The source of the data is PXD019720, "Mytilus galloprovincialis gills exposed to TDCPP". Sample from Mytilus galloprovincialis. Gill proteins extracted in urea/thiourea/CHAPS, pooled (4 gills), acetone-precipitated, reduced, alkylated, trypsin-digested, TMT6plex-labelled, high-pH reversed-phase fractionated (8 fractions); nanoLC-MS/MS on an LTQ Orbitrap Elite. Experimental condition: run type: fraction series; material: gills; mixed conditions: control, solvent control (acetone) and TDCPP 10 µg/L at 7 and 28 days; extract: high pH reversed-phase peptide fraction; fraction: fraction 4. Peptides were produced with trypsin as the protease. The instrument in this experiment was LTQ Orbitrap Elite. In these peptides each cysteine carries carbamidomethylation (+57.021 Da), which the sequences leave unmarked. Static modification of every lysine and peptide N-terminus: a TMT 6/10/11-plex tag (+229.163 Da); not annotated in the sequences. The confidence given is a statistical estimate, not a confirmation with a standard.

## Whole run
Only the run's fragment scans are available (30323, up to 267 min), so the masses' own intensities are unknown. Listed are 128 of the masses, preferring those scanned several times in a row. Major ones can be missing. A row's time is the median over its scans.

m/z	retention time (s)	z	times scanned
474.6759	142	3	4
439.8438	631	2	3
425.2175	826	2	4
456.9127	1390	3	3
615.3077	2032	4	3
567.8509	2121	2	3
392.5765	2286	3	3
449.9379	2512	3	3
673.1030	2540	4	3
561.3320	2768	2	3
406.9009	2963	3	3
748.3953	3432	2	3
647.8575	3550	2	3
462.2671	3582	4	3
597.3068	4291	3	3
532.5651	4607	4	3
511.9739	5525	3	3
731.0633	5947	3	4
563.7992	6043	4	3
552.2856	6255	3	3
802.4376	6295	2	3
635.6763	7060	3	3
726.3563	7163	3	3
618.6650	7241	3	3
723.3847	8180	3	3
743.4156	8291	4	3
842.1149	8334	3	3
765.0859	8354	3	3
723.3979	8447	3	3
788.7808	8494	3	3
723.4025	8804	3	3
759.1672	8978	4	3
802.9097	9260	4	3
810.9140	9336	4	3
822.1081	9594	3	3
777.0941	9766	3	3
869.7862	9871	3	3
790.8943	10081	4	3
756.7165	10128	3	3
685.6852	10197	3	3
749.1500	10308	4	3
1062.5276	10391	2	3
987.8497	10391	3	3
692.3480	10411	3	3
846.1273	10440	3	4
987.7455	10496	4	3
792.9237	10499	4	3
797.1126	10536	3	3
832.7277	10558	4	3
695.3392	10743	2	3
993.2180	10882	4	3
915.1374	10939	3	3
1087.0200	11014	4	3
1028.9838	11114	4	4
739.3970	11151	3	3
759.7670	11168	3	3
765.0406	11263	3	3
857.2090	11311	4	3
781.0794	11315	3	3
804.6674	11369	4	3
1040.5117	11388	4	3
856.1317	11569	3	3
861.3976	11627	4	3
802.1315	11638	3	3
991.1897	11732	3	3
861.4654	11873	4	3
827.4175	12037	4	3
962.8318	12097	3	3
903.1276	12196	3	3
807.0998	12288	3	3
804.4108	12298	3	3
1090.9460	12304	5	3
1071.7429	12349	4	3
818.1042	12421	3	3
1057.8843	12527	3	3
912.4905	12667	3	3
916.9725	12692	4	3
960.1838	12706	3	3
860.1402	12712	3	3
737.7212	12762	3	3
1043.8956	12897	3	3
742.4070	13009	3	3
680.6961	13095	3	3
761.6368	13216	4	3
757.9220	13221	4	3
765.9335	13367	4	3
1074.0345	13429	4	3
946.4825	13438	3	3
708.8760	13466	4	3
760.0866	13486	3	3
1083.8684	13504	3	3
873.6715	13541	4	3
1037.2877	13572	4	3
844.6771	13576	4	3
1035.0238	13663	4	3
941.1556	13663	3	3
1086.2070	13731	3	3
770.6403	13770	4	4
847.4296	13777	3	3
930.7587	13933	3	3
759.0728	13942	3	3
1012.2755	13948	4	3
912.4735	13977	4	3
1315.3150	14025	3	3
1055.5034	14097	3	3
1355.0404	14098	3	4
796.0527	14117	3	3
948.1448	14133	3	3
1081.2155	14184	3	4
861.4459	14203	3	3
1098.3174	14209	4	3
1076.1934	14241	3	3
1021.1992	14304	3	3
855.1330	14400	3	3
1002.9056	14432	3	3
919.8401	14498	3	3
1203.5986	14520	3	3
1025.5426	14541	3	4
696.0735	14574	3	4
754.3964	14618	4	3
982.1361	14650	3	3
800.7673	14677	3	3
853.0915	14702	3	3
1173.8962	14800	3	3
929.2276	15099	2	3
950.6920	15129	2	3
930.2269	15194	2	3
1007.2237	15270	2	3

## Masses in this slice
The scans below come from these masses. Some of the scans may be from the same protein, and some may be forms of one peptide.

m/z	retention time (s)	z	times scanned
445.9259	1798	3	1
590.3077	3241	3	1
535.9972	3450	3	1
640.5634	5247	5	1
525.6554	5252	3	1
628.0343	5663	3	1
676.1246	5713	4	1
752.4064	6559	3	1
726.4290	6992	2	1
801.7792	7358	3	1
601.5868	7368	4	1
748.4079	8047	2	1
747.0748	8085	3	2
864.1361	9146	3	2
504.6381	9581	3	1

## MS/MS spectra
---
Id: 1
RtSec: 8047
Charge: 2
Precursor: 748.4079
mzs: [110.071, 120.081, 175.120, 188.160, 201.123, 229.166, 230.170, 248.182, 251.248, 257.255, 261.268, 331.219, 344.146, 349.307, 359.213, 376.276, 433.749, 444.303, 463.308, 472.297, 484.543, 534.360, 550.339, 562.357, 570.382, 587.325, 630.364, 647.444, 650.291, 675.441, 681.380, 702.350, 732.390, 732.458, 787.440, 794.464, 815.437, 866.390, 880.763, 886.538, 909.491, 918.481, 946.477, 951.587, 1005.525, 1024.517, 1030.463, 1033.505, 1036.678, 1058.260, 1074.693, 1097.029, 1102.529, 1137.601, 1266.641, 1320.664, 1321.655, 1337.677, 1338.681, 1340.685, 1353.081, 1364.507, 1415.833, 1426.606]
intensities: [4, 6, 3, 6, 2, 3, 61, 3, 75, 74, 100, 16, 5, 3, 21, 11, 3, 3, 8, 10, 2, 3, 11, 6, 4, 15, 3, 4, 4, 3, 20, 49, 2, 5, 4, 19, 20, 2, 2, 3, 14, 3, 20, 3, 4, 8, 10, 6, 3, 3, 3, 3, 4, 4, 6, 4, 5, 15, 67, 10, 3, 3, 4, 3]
Peptide: ELDDLMSSK (prob. 0.99)
Protein: Myosin heavy chain (MGAL_10B062845, A0A8B6EPW8)
Interpreted peaks:
230.170,cleaved tag
331.219,a1
344.146,int(LDD)
359.213,b1
376.276,y1
444.303,a2
463.308,y2
472.297,b2
550.339,y3
587.325,b3
681.380,y4
702.350,b4
787.440,a5
794.464,y5
815.437,b5
909.491,y6
918.481,a6
946.477,b6
1024.517,y7
1033.505,b7
1102.529,b8-H2O
1137.601,y8

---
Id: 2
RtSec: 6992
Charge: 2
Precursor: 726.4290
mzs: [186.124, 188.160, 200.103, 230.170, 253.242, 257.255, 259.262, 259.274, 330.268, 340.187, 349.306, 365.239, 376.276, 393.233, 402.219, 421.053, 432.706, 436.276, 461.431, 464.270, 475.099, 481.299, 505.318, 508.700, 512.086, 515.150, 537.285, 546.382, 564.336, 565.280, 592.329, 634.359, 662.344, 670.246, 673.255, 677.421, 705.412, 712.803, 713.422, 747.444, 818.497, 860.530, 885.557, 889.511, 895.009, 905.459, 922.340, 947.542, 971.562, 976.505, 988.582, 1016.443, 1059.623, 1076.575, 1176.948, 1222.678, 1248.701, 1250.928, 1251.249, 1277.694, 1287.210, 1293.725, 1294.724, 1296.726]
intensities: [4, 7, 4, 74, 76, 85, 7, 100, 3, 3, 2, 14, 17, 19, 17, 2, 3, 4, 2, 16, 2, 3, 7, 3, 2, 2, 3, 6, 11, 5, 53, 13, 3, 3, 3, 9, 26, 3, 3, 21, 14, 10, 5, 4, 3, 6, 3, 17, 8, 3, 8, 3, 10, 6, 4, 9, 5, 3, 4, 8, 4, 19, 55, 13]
Peptide: YAQIIEEK (prob. 0.99)
Protein: Myosin heavy chain (MGAL_10B062845, A0A8B6EPW8)
Interpreted peaks:
230.170,cleaved tag
365.239,a1
376.276,y1
393.233,b1
436.276,a2
464.270,b2
505.318,y2
564.336,a3
592.329,b3
634.359,y3
677.421,a4
705.412,b4
747.444,y4
818.497,b5
860.530,y5
947.542,b6
971.562,y6-NH3
988.582,y6
1059.623,y7
1076.575,b7

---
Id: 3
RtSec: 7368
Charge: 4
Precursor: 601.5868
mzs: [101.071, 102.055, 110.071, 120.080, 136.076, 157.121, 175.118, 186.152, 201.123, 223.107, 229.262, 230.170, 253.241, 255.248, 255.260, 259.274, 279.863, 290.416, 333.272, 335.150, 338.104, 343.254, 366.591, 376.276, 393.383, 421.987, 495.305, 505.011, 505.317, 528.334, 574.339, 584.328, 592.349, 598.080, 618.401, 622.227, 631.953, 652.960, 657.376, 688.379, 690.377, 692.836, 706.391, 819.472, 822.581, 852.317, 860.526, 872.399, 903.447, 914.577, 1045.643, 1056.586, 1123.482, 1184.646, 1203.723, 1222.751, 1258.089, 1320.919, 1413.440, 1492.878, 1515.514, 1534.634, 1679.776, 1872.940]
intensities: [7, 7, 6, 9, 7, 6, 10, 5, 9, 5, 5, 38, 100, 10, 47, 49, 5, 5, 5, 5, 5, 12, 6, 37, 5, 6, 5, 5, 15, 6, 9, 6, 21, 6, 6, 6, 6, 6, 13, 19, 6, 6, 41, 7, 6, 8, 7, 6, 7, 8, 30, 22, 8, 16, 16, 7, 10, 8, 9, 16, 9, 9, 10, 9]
Peptide: RSQLQVDQLTADLNSEK (prob. 0.90)
Protein: Myosin heavy chain (MGAL_10B062845, A0A8B6EPW8)
Interpreted peaks:
101.071,imm. Q
102.055,imm. E
230.170,cleaved tag
376.276,y1
505.317,y2
574.339,y3-H2O
584.328,b3-NH3
592.349,y3
688.379,y4-H2O
706.391,y4
819.472,y5
1056.586,b7
1184.646,b8

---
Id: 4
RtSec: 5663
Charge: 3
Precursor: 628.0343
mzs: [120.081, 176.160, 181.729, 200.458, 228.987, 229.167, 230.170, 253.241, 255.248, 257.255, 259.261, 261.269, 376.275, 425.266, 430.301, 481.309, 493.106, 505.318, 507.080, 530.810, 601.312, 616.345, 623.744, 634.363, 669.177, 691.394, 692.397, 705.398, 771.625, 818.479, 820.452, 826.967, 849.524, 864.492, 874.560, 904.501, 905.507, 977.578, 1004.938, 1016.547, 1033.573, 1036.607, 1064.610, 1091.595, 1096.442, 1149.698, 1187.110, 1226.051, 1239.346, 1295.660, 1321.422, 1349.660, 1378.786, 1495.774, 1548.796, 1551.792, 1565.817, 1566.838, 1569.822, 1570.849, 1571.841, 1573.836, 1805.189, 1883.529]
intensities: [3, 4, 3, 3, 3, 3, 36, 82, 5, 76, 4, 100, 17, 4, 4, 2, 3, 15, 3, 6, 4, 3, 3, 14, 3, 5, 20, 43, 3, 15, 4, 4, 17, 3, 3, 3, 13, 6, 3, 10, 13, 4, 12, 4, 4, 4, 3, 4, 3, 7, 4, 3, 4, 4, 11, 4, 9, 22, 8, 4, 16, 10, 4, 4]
Peptide: KFDQSLAEEK (prob. 0.99)
Protein: Myosin heavy chain (MGAL_10B062845, A0A8B6EPW8)
Interpreted peaks:
120.081,imm. F
230.170,cleaved tag
376.275,y1
425.266,b3++
505.318,y2
616.345,y3-H2O
634.363,y3
705.398,y4
818.479,y5
849.524,b3
905.507,y6
977.578,b4
1016.547,y7-NH3
1033.573,y7
1064.610,b5
1295.660,y9

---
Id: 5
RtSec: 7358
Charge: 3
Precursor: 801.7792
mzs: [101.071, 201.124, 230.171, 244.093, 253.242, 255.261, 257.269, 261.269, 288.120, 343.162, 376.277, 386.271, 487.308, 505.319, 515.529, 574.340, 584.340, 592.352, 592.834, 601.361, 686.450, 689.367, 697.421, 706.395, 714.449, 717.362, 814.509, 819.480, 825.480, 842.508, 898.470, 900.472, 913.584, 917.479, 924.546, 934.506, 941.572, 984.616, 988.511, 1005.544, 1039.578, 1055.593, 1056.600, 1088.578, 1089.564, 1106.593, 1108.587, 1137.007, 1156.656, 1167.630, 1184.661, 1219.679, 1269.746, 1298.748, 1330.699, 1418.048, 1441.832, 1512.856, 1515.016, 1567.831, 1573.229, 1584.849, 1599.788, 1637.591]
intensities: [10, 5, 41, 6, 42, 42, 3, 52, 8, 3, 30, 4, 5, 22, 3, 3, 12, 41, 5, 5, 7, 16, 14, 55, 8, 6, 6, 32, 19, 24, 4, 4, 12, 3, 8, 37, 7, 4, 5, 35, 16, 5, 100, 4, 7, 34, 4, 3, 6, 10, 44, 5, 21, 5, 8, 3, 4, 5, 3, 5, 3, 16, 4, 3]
Same neutral mass as scan 3, in a different charge state and at about the same time. The peaks in common include that scan's b7, b8, y1, y2, y3, y4 and y5.
Peptide: RSQLQVDQLTADLNSEK (prob. 0.99)
Protein: Myosin heavy chain (MGAL_10B062845, A0A8B6EPW8)
Interpreted peaks:
101.071,imm. Q
230.171,cleaved tag
244.093,int(DQ)
288.120,int(TAD)
343.162,int(QVD)
376.277,y1
386.271,b1
487.308,y2-H2O
505.319,y2
574.340,y3-H2O
584.340,b3-NH3
592.352,y3
592.834,b8++
601.361,b3
686.450,a4
689.367,y4-NH3
697.421,b4-NH3
706.395,y4
714.449,b4
814.509,a5
819.480,y5
825.480,b5-NH3
842.508,b5
913.584,a6
917.479,y6-NH3
924.546,b6-NH3
934.506,y6
941.572,b6
988.511,y7-NH3
1005.544,y7
1039.578,b7-NH3
1056.600,b7
1088.578,y8-H2O
1089.564,y8-NH3
1106.593,y8
1167.630,b8-NH3
1184.661,b8
1219.679,y9
1330.699,y10-NH3
1567.831,b12-NH3
1584.849,b12

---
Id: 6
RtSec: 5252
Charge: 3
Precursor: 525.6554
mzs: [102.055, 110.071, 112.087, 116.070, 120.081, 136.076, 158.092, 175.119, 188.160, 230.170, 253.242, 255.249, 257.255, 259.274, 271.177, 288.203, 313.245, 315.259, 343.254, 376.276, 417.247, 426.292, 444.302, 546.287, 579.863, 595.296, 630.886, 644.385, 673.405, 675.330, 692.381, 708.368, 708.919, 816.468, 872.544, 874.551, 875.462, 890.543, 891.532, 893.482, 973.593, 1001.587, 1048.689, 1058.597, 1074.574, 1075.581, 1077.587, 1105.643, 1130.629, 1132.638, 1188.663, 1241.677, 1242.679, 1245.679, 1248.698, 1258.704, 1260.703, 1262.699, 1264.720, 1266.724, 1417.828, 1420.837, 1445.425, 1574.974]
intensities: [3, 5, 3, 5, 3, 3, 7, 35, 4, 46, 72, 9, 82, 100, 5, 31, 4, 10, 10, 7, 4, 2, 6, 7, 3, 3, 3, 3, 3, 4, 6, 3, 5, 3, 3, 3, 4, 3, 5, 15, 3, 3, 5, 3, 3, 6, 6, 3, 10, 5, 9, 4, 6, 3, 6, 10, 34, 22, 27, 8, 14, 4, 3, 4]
Peptide: LTVKEEELR (prob. 0.99)
Protein: Myosin heavy chain (MGAL_10B062845, A0A8B6EPW8)
Interpreted peaks:
102.055,imm. E
112.087,imm. R-NH3
158.092,y1-NH3
175.119,y1
230.170,cleaved tag
271.177,y2-NH3
288.203,y2
315.259,a1
343.254,b1
417.247,y3
426.292,b2-H2O
444.302,b2
546.287,y4
579.863,b6++
644.385,b7++
675.330,y5

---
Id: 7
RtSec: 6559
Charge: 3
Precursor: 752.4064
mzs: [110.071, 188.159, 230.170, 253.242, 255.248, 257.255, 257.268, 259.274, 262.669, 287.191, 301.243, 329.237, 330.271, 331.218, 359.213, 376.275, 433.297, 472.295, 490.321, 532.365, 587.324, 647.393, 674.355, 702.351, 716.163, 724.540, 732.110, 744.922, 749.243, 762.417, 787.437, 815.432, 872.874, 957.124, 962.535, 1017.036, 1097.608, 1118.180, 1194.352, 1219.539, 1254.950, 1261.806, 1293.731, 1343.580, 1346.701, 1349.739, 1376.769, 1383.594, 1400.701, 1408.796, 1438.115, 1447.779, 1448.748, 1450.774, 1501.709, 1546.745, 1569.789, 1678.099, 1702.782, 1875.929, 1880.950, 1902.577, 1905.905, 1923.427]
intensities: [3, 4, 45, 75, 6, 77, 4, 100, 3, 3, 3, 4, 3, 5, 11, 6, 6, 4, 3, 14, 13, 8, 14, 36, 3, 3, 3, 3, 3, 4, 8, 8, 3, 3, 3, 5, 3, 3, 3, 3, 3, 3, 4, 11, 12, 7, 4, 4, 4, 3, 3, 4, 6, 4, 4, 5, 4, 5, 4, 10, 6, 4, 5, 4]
Relative to scan 1, this peptide measures about 759.40 Da heavier. Recurring here: scan 1's b1, b2, b3, b4, b5 and y1.
Peptide: ELDDLM[Oxidation]SSKDDVGK (prob. 0.99)
Protein: Myosin heavy chain (MGAL_10B062845, A0A8B6EPW8)
Interpreted peaks:
230.170,cleaved tag
331.218,a1
359.213,b1
376.275,y1
433.297,y2
472.295,b2
532.365,y3
587.324,b3
647.393,y4
674.355,a4
702.351,b4
762.417,y5
787.437,a5
815.432,b5
1293.731,y8
1376.769,y9-CH4SO

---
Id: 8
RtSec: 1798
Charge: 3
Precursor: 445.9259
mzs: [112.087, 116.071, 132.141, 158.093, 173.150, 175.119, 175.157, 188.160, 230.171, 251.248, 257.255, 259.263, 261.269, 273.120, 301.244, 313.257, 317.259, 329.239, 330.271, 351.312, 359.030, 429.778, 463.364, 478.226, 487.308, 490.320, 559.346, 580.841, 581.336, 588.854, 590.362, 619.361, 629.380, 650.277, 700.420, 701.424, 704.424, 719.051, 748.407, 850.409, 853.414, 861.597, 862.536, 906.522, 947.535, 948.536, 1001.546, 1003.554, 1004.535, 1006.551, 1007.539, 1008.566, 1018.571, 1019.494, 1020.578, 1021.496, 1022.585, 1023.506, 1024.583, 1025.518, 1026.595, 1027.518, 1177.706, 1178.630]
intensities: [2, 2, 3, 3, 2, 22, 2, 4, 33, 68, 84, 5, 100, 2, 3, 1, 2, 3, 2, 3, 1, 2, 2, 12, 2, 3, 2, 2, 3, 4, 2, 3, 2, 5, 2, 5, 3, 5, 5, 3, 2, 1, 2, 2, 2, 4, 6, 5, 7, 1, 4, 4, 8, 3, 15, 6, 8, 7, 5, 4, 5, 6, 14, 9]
Peptide: VKGDSTDR (prob. 0.90)
Protein: Myosin heavy chain (MGAL_10B062845, A0A8B6EPW8)
Interpreted peaks:
112.087,imm. R-NH3
158.093,y1-NH3
175.119,y1
230.171,cleaved tag
273.120,y2-NH3
301.244,a1
329.239,b1
429.778,b4++
478.226,y4
581.336,b7++
650.277,y6
1007.539,y7

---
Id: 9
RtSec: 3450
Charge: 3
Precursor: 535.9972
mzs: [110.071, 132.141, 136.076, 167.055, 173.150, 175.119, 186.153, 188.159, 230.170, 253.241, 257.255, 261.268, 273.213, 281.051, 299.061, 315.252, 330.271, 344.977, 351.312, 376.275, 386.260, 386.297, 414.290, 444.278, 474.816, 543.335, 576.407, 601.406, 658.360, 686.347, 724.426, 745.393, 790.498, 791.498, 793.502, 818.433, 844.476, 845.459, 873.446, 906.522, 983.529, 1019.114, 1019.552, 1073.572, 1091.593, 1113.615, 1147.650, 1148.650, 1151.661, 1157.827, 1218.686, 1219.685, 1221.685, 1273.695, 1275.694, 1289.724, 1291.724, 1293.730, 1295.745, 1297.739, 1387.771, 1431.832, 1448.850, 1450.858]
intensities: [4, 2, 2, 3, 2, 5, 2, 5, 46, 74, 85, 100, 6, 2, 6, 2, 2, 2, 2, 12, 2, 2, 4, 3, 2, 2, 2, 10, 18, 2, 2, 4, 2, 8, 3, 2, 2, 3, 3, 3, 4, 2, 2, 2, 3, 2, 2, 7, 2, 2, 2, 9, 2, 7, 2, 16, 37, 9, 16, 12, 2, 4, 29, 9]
Peptide: ALEDSQKK (prob. 0.90)
Protein: Myosin heavy chain (MGAL_10B062845, A0A8B6EPW8)
Interpreted peaks:
230.170,cleaved tag
273.213,a1
376.275,y1
386.297,a2
414.290,b2
474.816,y4++
543.335,b3
658.360,b4
745.393,b5
845.459,a6
873.446,b6

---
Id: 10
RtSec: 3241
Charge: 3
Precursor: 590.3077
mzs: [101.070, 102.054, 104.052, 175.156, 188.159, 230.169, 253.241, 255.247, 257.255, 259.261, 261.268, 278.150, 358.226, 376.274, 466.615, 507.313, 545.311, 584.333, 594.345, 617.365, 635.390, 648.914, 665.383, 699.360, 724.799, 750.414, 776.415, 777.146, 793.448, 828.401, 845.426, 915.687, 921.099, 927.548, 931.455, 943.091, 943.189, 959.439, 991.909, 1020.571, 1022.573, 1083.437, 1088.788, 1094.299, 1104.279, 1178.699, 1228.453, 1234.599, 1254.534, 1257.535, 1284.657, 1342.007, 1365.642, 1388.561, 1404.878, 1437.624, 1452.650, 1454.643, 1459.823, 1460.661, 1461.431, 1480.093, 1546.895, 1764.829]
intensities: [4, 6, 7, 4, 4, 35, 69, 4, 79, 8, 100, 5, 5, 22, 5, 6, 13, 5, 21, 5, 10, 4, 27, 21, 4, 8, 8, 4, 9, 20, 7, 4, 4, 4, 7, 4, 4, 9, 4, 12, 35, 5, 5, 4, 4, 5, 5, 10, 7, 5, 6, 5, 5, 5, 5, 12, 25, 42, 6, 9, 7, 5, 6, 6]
Peptide: QSRDEMQASMK (prob. 0.99)
Protein: Myosin heavy chain (MGAL_10B062845, A0A8B6EPW8)
Interpreted peaks:
101.070,imm. Q
102.054,imm. E
104.052,imm. M
230.169,cleaved tag
358.226,b1
376.274,y1
507.313,y2
584.333,b3-NH3
594.345,y3
665.383,y4
699.360,b4-NH3
776.415,y5-NH3
828.401,b5-NH3
845.426,b5
959.439,b6-NH3

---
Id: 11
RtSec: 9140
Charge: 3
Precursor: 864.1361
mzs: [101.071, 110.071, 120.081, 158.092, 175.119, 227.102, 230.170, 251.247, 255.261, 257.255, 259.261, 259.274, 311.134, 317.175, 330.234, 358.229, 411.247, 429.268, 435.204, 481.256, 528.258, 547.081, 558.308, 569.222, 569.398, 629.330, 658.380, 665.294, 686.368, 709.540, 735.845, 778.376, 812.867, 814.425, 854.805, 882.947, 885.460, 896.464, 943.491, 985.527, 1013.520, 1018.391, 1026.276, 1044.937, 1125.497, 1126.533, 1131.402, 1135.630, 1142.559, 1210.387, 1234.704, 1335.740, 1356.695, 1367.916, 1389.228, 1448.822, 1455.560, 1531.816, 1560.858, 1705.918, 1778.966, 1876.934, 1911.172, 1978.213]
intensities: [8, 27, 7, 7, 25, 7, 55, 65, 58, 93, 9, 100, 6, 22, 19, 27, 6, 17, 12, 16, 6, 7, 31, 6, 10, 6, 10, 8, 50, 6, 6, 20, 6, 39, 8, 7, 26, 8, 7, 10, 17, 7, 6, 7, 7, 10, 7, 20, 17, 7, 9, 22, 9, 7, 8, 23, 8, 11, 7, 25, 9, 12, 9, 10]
Peptide: QAEQQAQELTVKLTEMER (prob. 0.99)
Protein: Myosin heavy chain (MGAL_10B062845, A0A8B6EPW8)
Interpreted peaks:
101.071,imm. Q
158.092,y1-NH3
175.119,y1
230.170,cleaved tag
330.234,a1
358.229,b1
429.268,b2
435.204,y3
558.308,b3
665.294,y5
686.368,b4
778.376,y6
814.425,b5
885.460,b6
985.527,a7
1013.520,b7
1135.630,y7
1142.559,b8
1234.704,y8
1335.740,y9
1356.695,b10
1448.822,y10
1560.858,y11-NH3
1705.918,y12

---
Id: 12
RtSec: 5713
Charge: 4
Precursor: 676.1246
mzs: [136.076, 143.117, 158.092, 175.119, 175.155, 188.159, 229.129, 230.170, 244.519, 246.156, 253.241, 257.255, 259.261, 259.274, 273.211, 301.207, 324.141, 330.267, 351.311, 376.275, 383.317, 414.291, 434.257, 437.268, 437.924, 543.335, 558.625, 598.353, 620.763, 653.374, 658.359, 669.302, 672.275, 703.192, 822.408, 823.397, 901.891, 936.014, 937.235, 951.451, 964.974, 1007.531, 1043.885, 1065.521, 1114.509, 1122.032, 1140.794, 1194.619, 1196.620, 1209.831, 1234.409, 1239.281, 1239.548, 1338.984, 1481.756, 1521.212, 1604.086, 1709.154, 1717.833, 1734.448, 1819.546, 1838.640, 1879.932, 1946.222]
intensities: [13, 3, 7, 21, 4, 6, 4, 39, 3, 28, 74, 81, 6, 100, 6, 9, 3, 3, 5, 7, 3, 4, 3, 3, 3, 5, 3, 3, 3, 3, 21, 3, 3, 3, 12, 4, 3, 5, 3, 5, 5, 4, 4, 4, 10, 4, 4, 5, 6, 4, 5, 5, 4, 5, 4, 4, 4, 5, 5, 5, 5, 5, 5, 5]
Relative to scan 9, this peptide measures about 1095.50 Da heavier. The peaks in common include scan 9's b2, b3 and b4.
Peptide: ALEDSQKKYEGNLYEAR (prob. 0.99)
Protein: Myosin heavy chain (MGAL_10B062845, A0A8B6EPW8)
Interpreted peaks:
136.076,imm. Y
158.092,y1-NH3
175.119,y1
229.129,y2-NH3
230.170,cleaved tag
246.156,y2
273.211,a1
301.207,b1
414.291,b2
543.335,b3
658.359,b4
822.408,y7
951.451,y8
1114.509,y9

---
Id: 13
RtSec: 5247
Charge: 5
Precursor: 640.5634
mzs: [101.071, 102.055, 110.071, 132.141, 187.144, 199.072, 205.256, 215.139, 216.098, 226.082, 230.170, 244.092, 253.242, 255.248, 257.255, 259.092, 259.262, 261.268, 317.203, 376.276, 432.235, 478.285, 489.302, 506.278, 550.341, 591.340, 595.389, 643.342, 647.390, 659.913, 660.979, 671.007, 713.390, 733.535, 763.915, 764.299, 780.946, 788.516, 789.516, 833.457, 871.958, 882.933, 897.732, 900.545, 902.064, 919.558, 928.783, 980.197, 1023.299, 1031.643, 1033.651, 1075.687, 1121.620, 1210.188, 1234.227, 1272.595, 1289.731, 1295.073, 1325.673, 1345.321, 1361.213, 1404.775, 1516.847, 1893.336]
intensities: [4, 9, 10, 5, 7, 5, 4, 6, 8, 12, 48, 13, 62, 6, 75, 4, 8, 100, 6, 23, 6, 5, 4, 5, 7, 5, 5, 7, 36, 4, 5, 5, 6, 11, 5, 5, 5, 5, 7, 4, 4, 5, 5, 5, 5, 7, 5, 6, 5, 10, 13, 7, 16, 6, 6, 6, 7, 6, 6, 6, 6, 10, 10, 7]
Peptide: SKHNQQNETLNEELENVKK (prob. 0.85)
Protein: Myosin heavy chain (MGAL_10B062845, A0A8B6EPW8)
Interpreted peaks:
101.071,imm. Q
102.055,imm. E
110.071,imm. H
230.170,cleaved tag
317.203,b1
376.276,y1
591.340,b6++
671.007,b13+++
733.535,y2
780.946,y9++
1075.687,y5
Another precursor seems to contribute: EFHLNDTGEPSSK/3 at m/z 640.34, with b2 506.278, y3 550.341, b3 643.342, y4 647.390, y6 833.457

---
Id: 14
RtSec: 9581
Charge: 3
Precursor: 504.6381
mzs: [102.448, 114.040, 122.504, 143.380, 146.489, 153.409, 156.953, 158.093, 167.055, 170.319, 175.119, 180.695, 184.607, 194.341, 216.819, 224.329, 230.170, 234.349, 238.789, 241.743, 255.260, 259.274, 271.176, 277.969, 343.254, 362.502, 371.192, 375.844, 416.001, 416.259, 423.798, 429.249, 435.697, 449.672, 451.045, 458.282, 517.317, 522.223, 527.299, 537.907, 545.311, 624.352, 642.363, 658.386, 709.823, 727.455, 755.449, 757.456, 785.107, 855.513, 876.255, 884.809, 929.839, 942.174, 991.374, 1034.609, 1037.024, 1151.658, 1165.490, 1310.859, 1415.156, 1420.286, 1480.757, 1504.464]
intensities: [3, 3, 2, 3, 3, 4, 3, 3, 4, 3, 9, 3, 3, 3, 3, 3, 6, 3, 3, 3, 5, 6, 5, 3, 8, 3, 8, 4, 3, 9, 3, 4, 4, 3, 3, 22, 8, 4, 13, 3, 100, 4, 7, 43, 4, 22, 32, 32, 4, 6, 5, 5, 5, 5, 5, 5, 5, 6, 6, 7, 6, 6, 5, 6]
Peptide: IDSPLVLEQLR (prob. 0.99)
Protein: Myosin heavy chain (MGAL_10B062845, A0A8B6EPW8)
Interpreted peaks:
158.093,y1-NH3
175.119,y1
230.170,cleaved tag
271.176,y2-NH3
343.254,b1
371.192,int(LEQ)
416.259,y3
458.282,b2
517.317,a3
527.299,b3-H2O
545.311,b3
624.352,b4-H2O
642.363,b4
658.386,y5
727.455,a5
755.449,b5
757.456,y6

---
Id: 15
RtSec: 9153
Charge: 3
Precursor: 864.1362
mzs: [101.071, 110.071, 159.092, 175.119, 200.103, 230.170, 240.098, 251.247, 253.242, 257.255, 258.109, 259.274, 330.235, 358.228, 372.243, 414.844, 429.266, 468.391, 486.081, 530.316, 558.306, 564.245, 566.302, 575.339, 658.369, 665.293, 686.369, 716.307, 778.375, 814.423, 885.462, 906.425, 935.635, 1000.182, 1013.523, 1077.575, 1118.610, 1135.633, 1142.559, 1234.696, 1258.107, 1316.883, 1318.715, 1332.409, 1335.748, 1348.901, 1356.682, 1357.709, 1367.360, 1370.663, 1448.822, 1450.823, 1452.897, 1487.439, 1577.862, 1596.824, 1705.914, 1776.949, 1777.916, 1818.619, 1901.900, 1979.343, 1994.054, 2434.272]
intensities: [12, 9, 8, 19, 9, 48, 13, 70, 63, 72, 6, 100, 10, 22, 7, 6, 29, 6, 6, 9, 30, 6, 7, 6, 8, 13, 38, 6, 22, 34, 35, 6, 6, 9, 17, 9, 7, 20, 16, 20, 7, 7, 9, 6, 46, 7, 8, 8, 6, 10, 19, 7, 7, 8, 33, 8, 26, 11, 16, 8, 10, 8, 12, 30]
The same precursor as scan 11 and at about the same time. Recurring here: scan 11's y1, y5, y6, y7, y8, y9, y10 and y12.
Peptide: QAEQQAQELTVKLTEMER (prob. 0.99)
Protein: Myosin heavy chain (MGAL_10B062845, A0A8B6EPW8)
Interpreted peaks:
101.071,imm. Q
175.119,y1
200.103,int(QA)
230.170,cleaved tag
240.098,int(EQ-H2O)
258.109,int(EQ)
330.235,a1
358.228,b1
429.266,b2
530.316,a3
558.306,b3
564.245,y4
658.369,a4
665.293,y5
686.369,b4
778.375,y6
814.423,b5
885.462,b6
1013.523,b7
1118.610,y7-NH3
1135.633,y7
1142.559,b8
1234.696,y8
1318.715,y9-NH3
1335.748,y9
1356.682,b10
1448.822,y10
1577.862,y11
1705.914,y12
1776.949,y13

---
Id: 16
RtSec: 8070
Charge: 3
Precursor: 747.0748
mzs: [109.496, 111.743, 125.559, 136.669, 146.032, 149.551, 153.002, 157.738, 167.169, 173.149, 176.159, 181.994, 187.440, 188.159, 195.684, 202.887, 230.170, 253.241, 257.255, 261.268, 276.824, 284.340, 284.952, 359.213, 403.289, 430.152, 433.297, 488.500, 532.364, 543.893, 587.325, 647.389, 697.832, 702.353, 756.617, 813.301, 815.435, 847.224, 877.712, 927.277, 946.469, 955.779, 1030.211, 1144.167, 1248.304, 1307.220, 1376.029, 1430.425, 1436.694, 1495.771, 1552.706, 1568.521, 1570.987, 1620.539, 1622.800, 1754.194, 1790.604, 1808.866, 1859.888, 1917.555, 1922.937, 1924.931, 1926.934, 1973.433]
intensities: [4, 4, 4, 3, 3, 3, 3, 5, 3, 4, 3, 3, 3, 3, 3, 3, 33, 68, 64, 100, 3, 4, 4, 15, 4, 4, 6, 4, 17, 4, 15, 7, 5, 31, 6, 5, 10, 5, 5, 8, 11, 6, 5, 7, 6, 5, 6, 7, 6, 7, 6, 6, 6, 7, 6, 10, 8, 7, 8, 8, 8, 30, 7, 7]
Relative to scan 7, the neutral mass is about 15.99 Da lighter. Recurring here: scan 7's b1, b3, b4, b5, y2, y3 and y4.
Peptide: ELDDLMSSKDDVGK (prob. 0.99)
Protein: Myosin heavy chain (MGAL_10B062845, A0A8B6EPW8)
Interpreted peaks:
230.170,cleaved tag
359.213,b1
433.297,y2
532.364,y3
587.325,b3
647.389,y4
702.353,b4
815.435,b5
946.469,b6

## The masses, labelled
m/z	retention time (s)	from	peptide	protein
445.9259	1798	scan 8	VKGDSTDR	Myosin heavy chain (A0A8B6EPW8)
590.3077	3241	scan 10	QSRDEMQASMK	Myosin heavy chain (A0A8B6EPW8)
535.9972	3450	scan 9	ALEDSQKK	Myosin heavy chain (A0A8B6EPW8)
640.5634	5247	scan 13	SKHNQQNETLNEELENVKK	Myosin heavy chain (A0A8B6EPW8)
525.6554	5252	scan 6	LTVKEEELR	Myosin heavy chain (A0A8B6EPW8)
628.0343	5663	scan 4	KFDQSLAEEK	Myosin heavy chain (A0A8B6EPW8)
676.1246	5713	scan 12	ALEDSQKKYEGNLYEAR	Myosin heavy chain (A0A8B6EPW8)
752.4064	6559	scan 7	ELDDLM[Oxidation]SSKDDVGK	Myosin heavy chain (A0A8B6EPW8)
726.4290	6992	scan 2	YAQIIEEK	Myosin heavy chain (A0A8B6EPW8)
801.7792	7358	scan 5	RSQLQVDQLTADLNSEK	Myosin heavy chain (A0A8B6EPW8)
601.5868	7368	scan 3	RSQLQVDQLTADLNSEK	Myosin heavy chain (A0A8B6EPW8)
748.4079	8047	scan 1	ELDDLMSSK	Myosin heavy chain (A0A8B6EPW8)
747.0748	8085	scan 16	ELDDLMSSKDDVGK	Myosin heavy chain (A0A8B6EPW8)
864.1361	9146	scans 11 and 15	QAEQQAQELTVKLTEMER	Myosin heavy chain (A0A8B6EPW8)
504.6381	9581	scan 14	IDSPLVLEQLR	Myosin heavy chain (A0A8B6EPW8)

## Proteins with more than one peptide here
- Scans 1, 2, 3, 4, 5, 6, 7, 8, 9, 10, 11, 12, 13, 14, 15 and 16: 13 peptides of Myosin heavy chain (MGAL_10B062845, A0A8B6EPW8). These scans cover residues 215-225, 379-387, 407-414, 707-742, 781-806, 977-986, 1037-1050, 1191-1201 and 1286-1302 of its 1489 residues.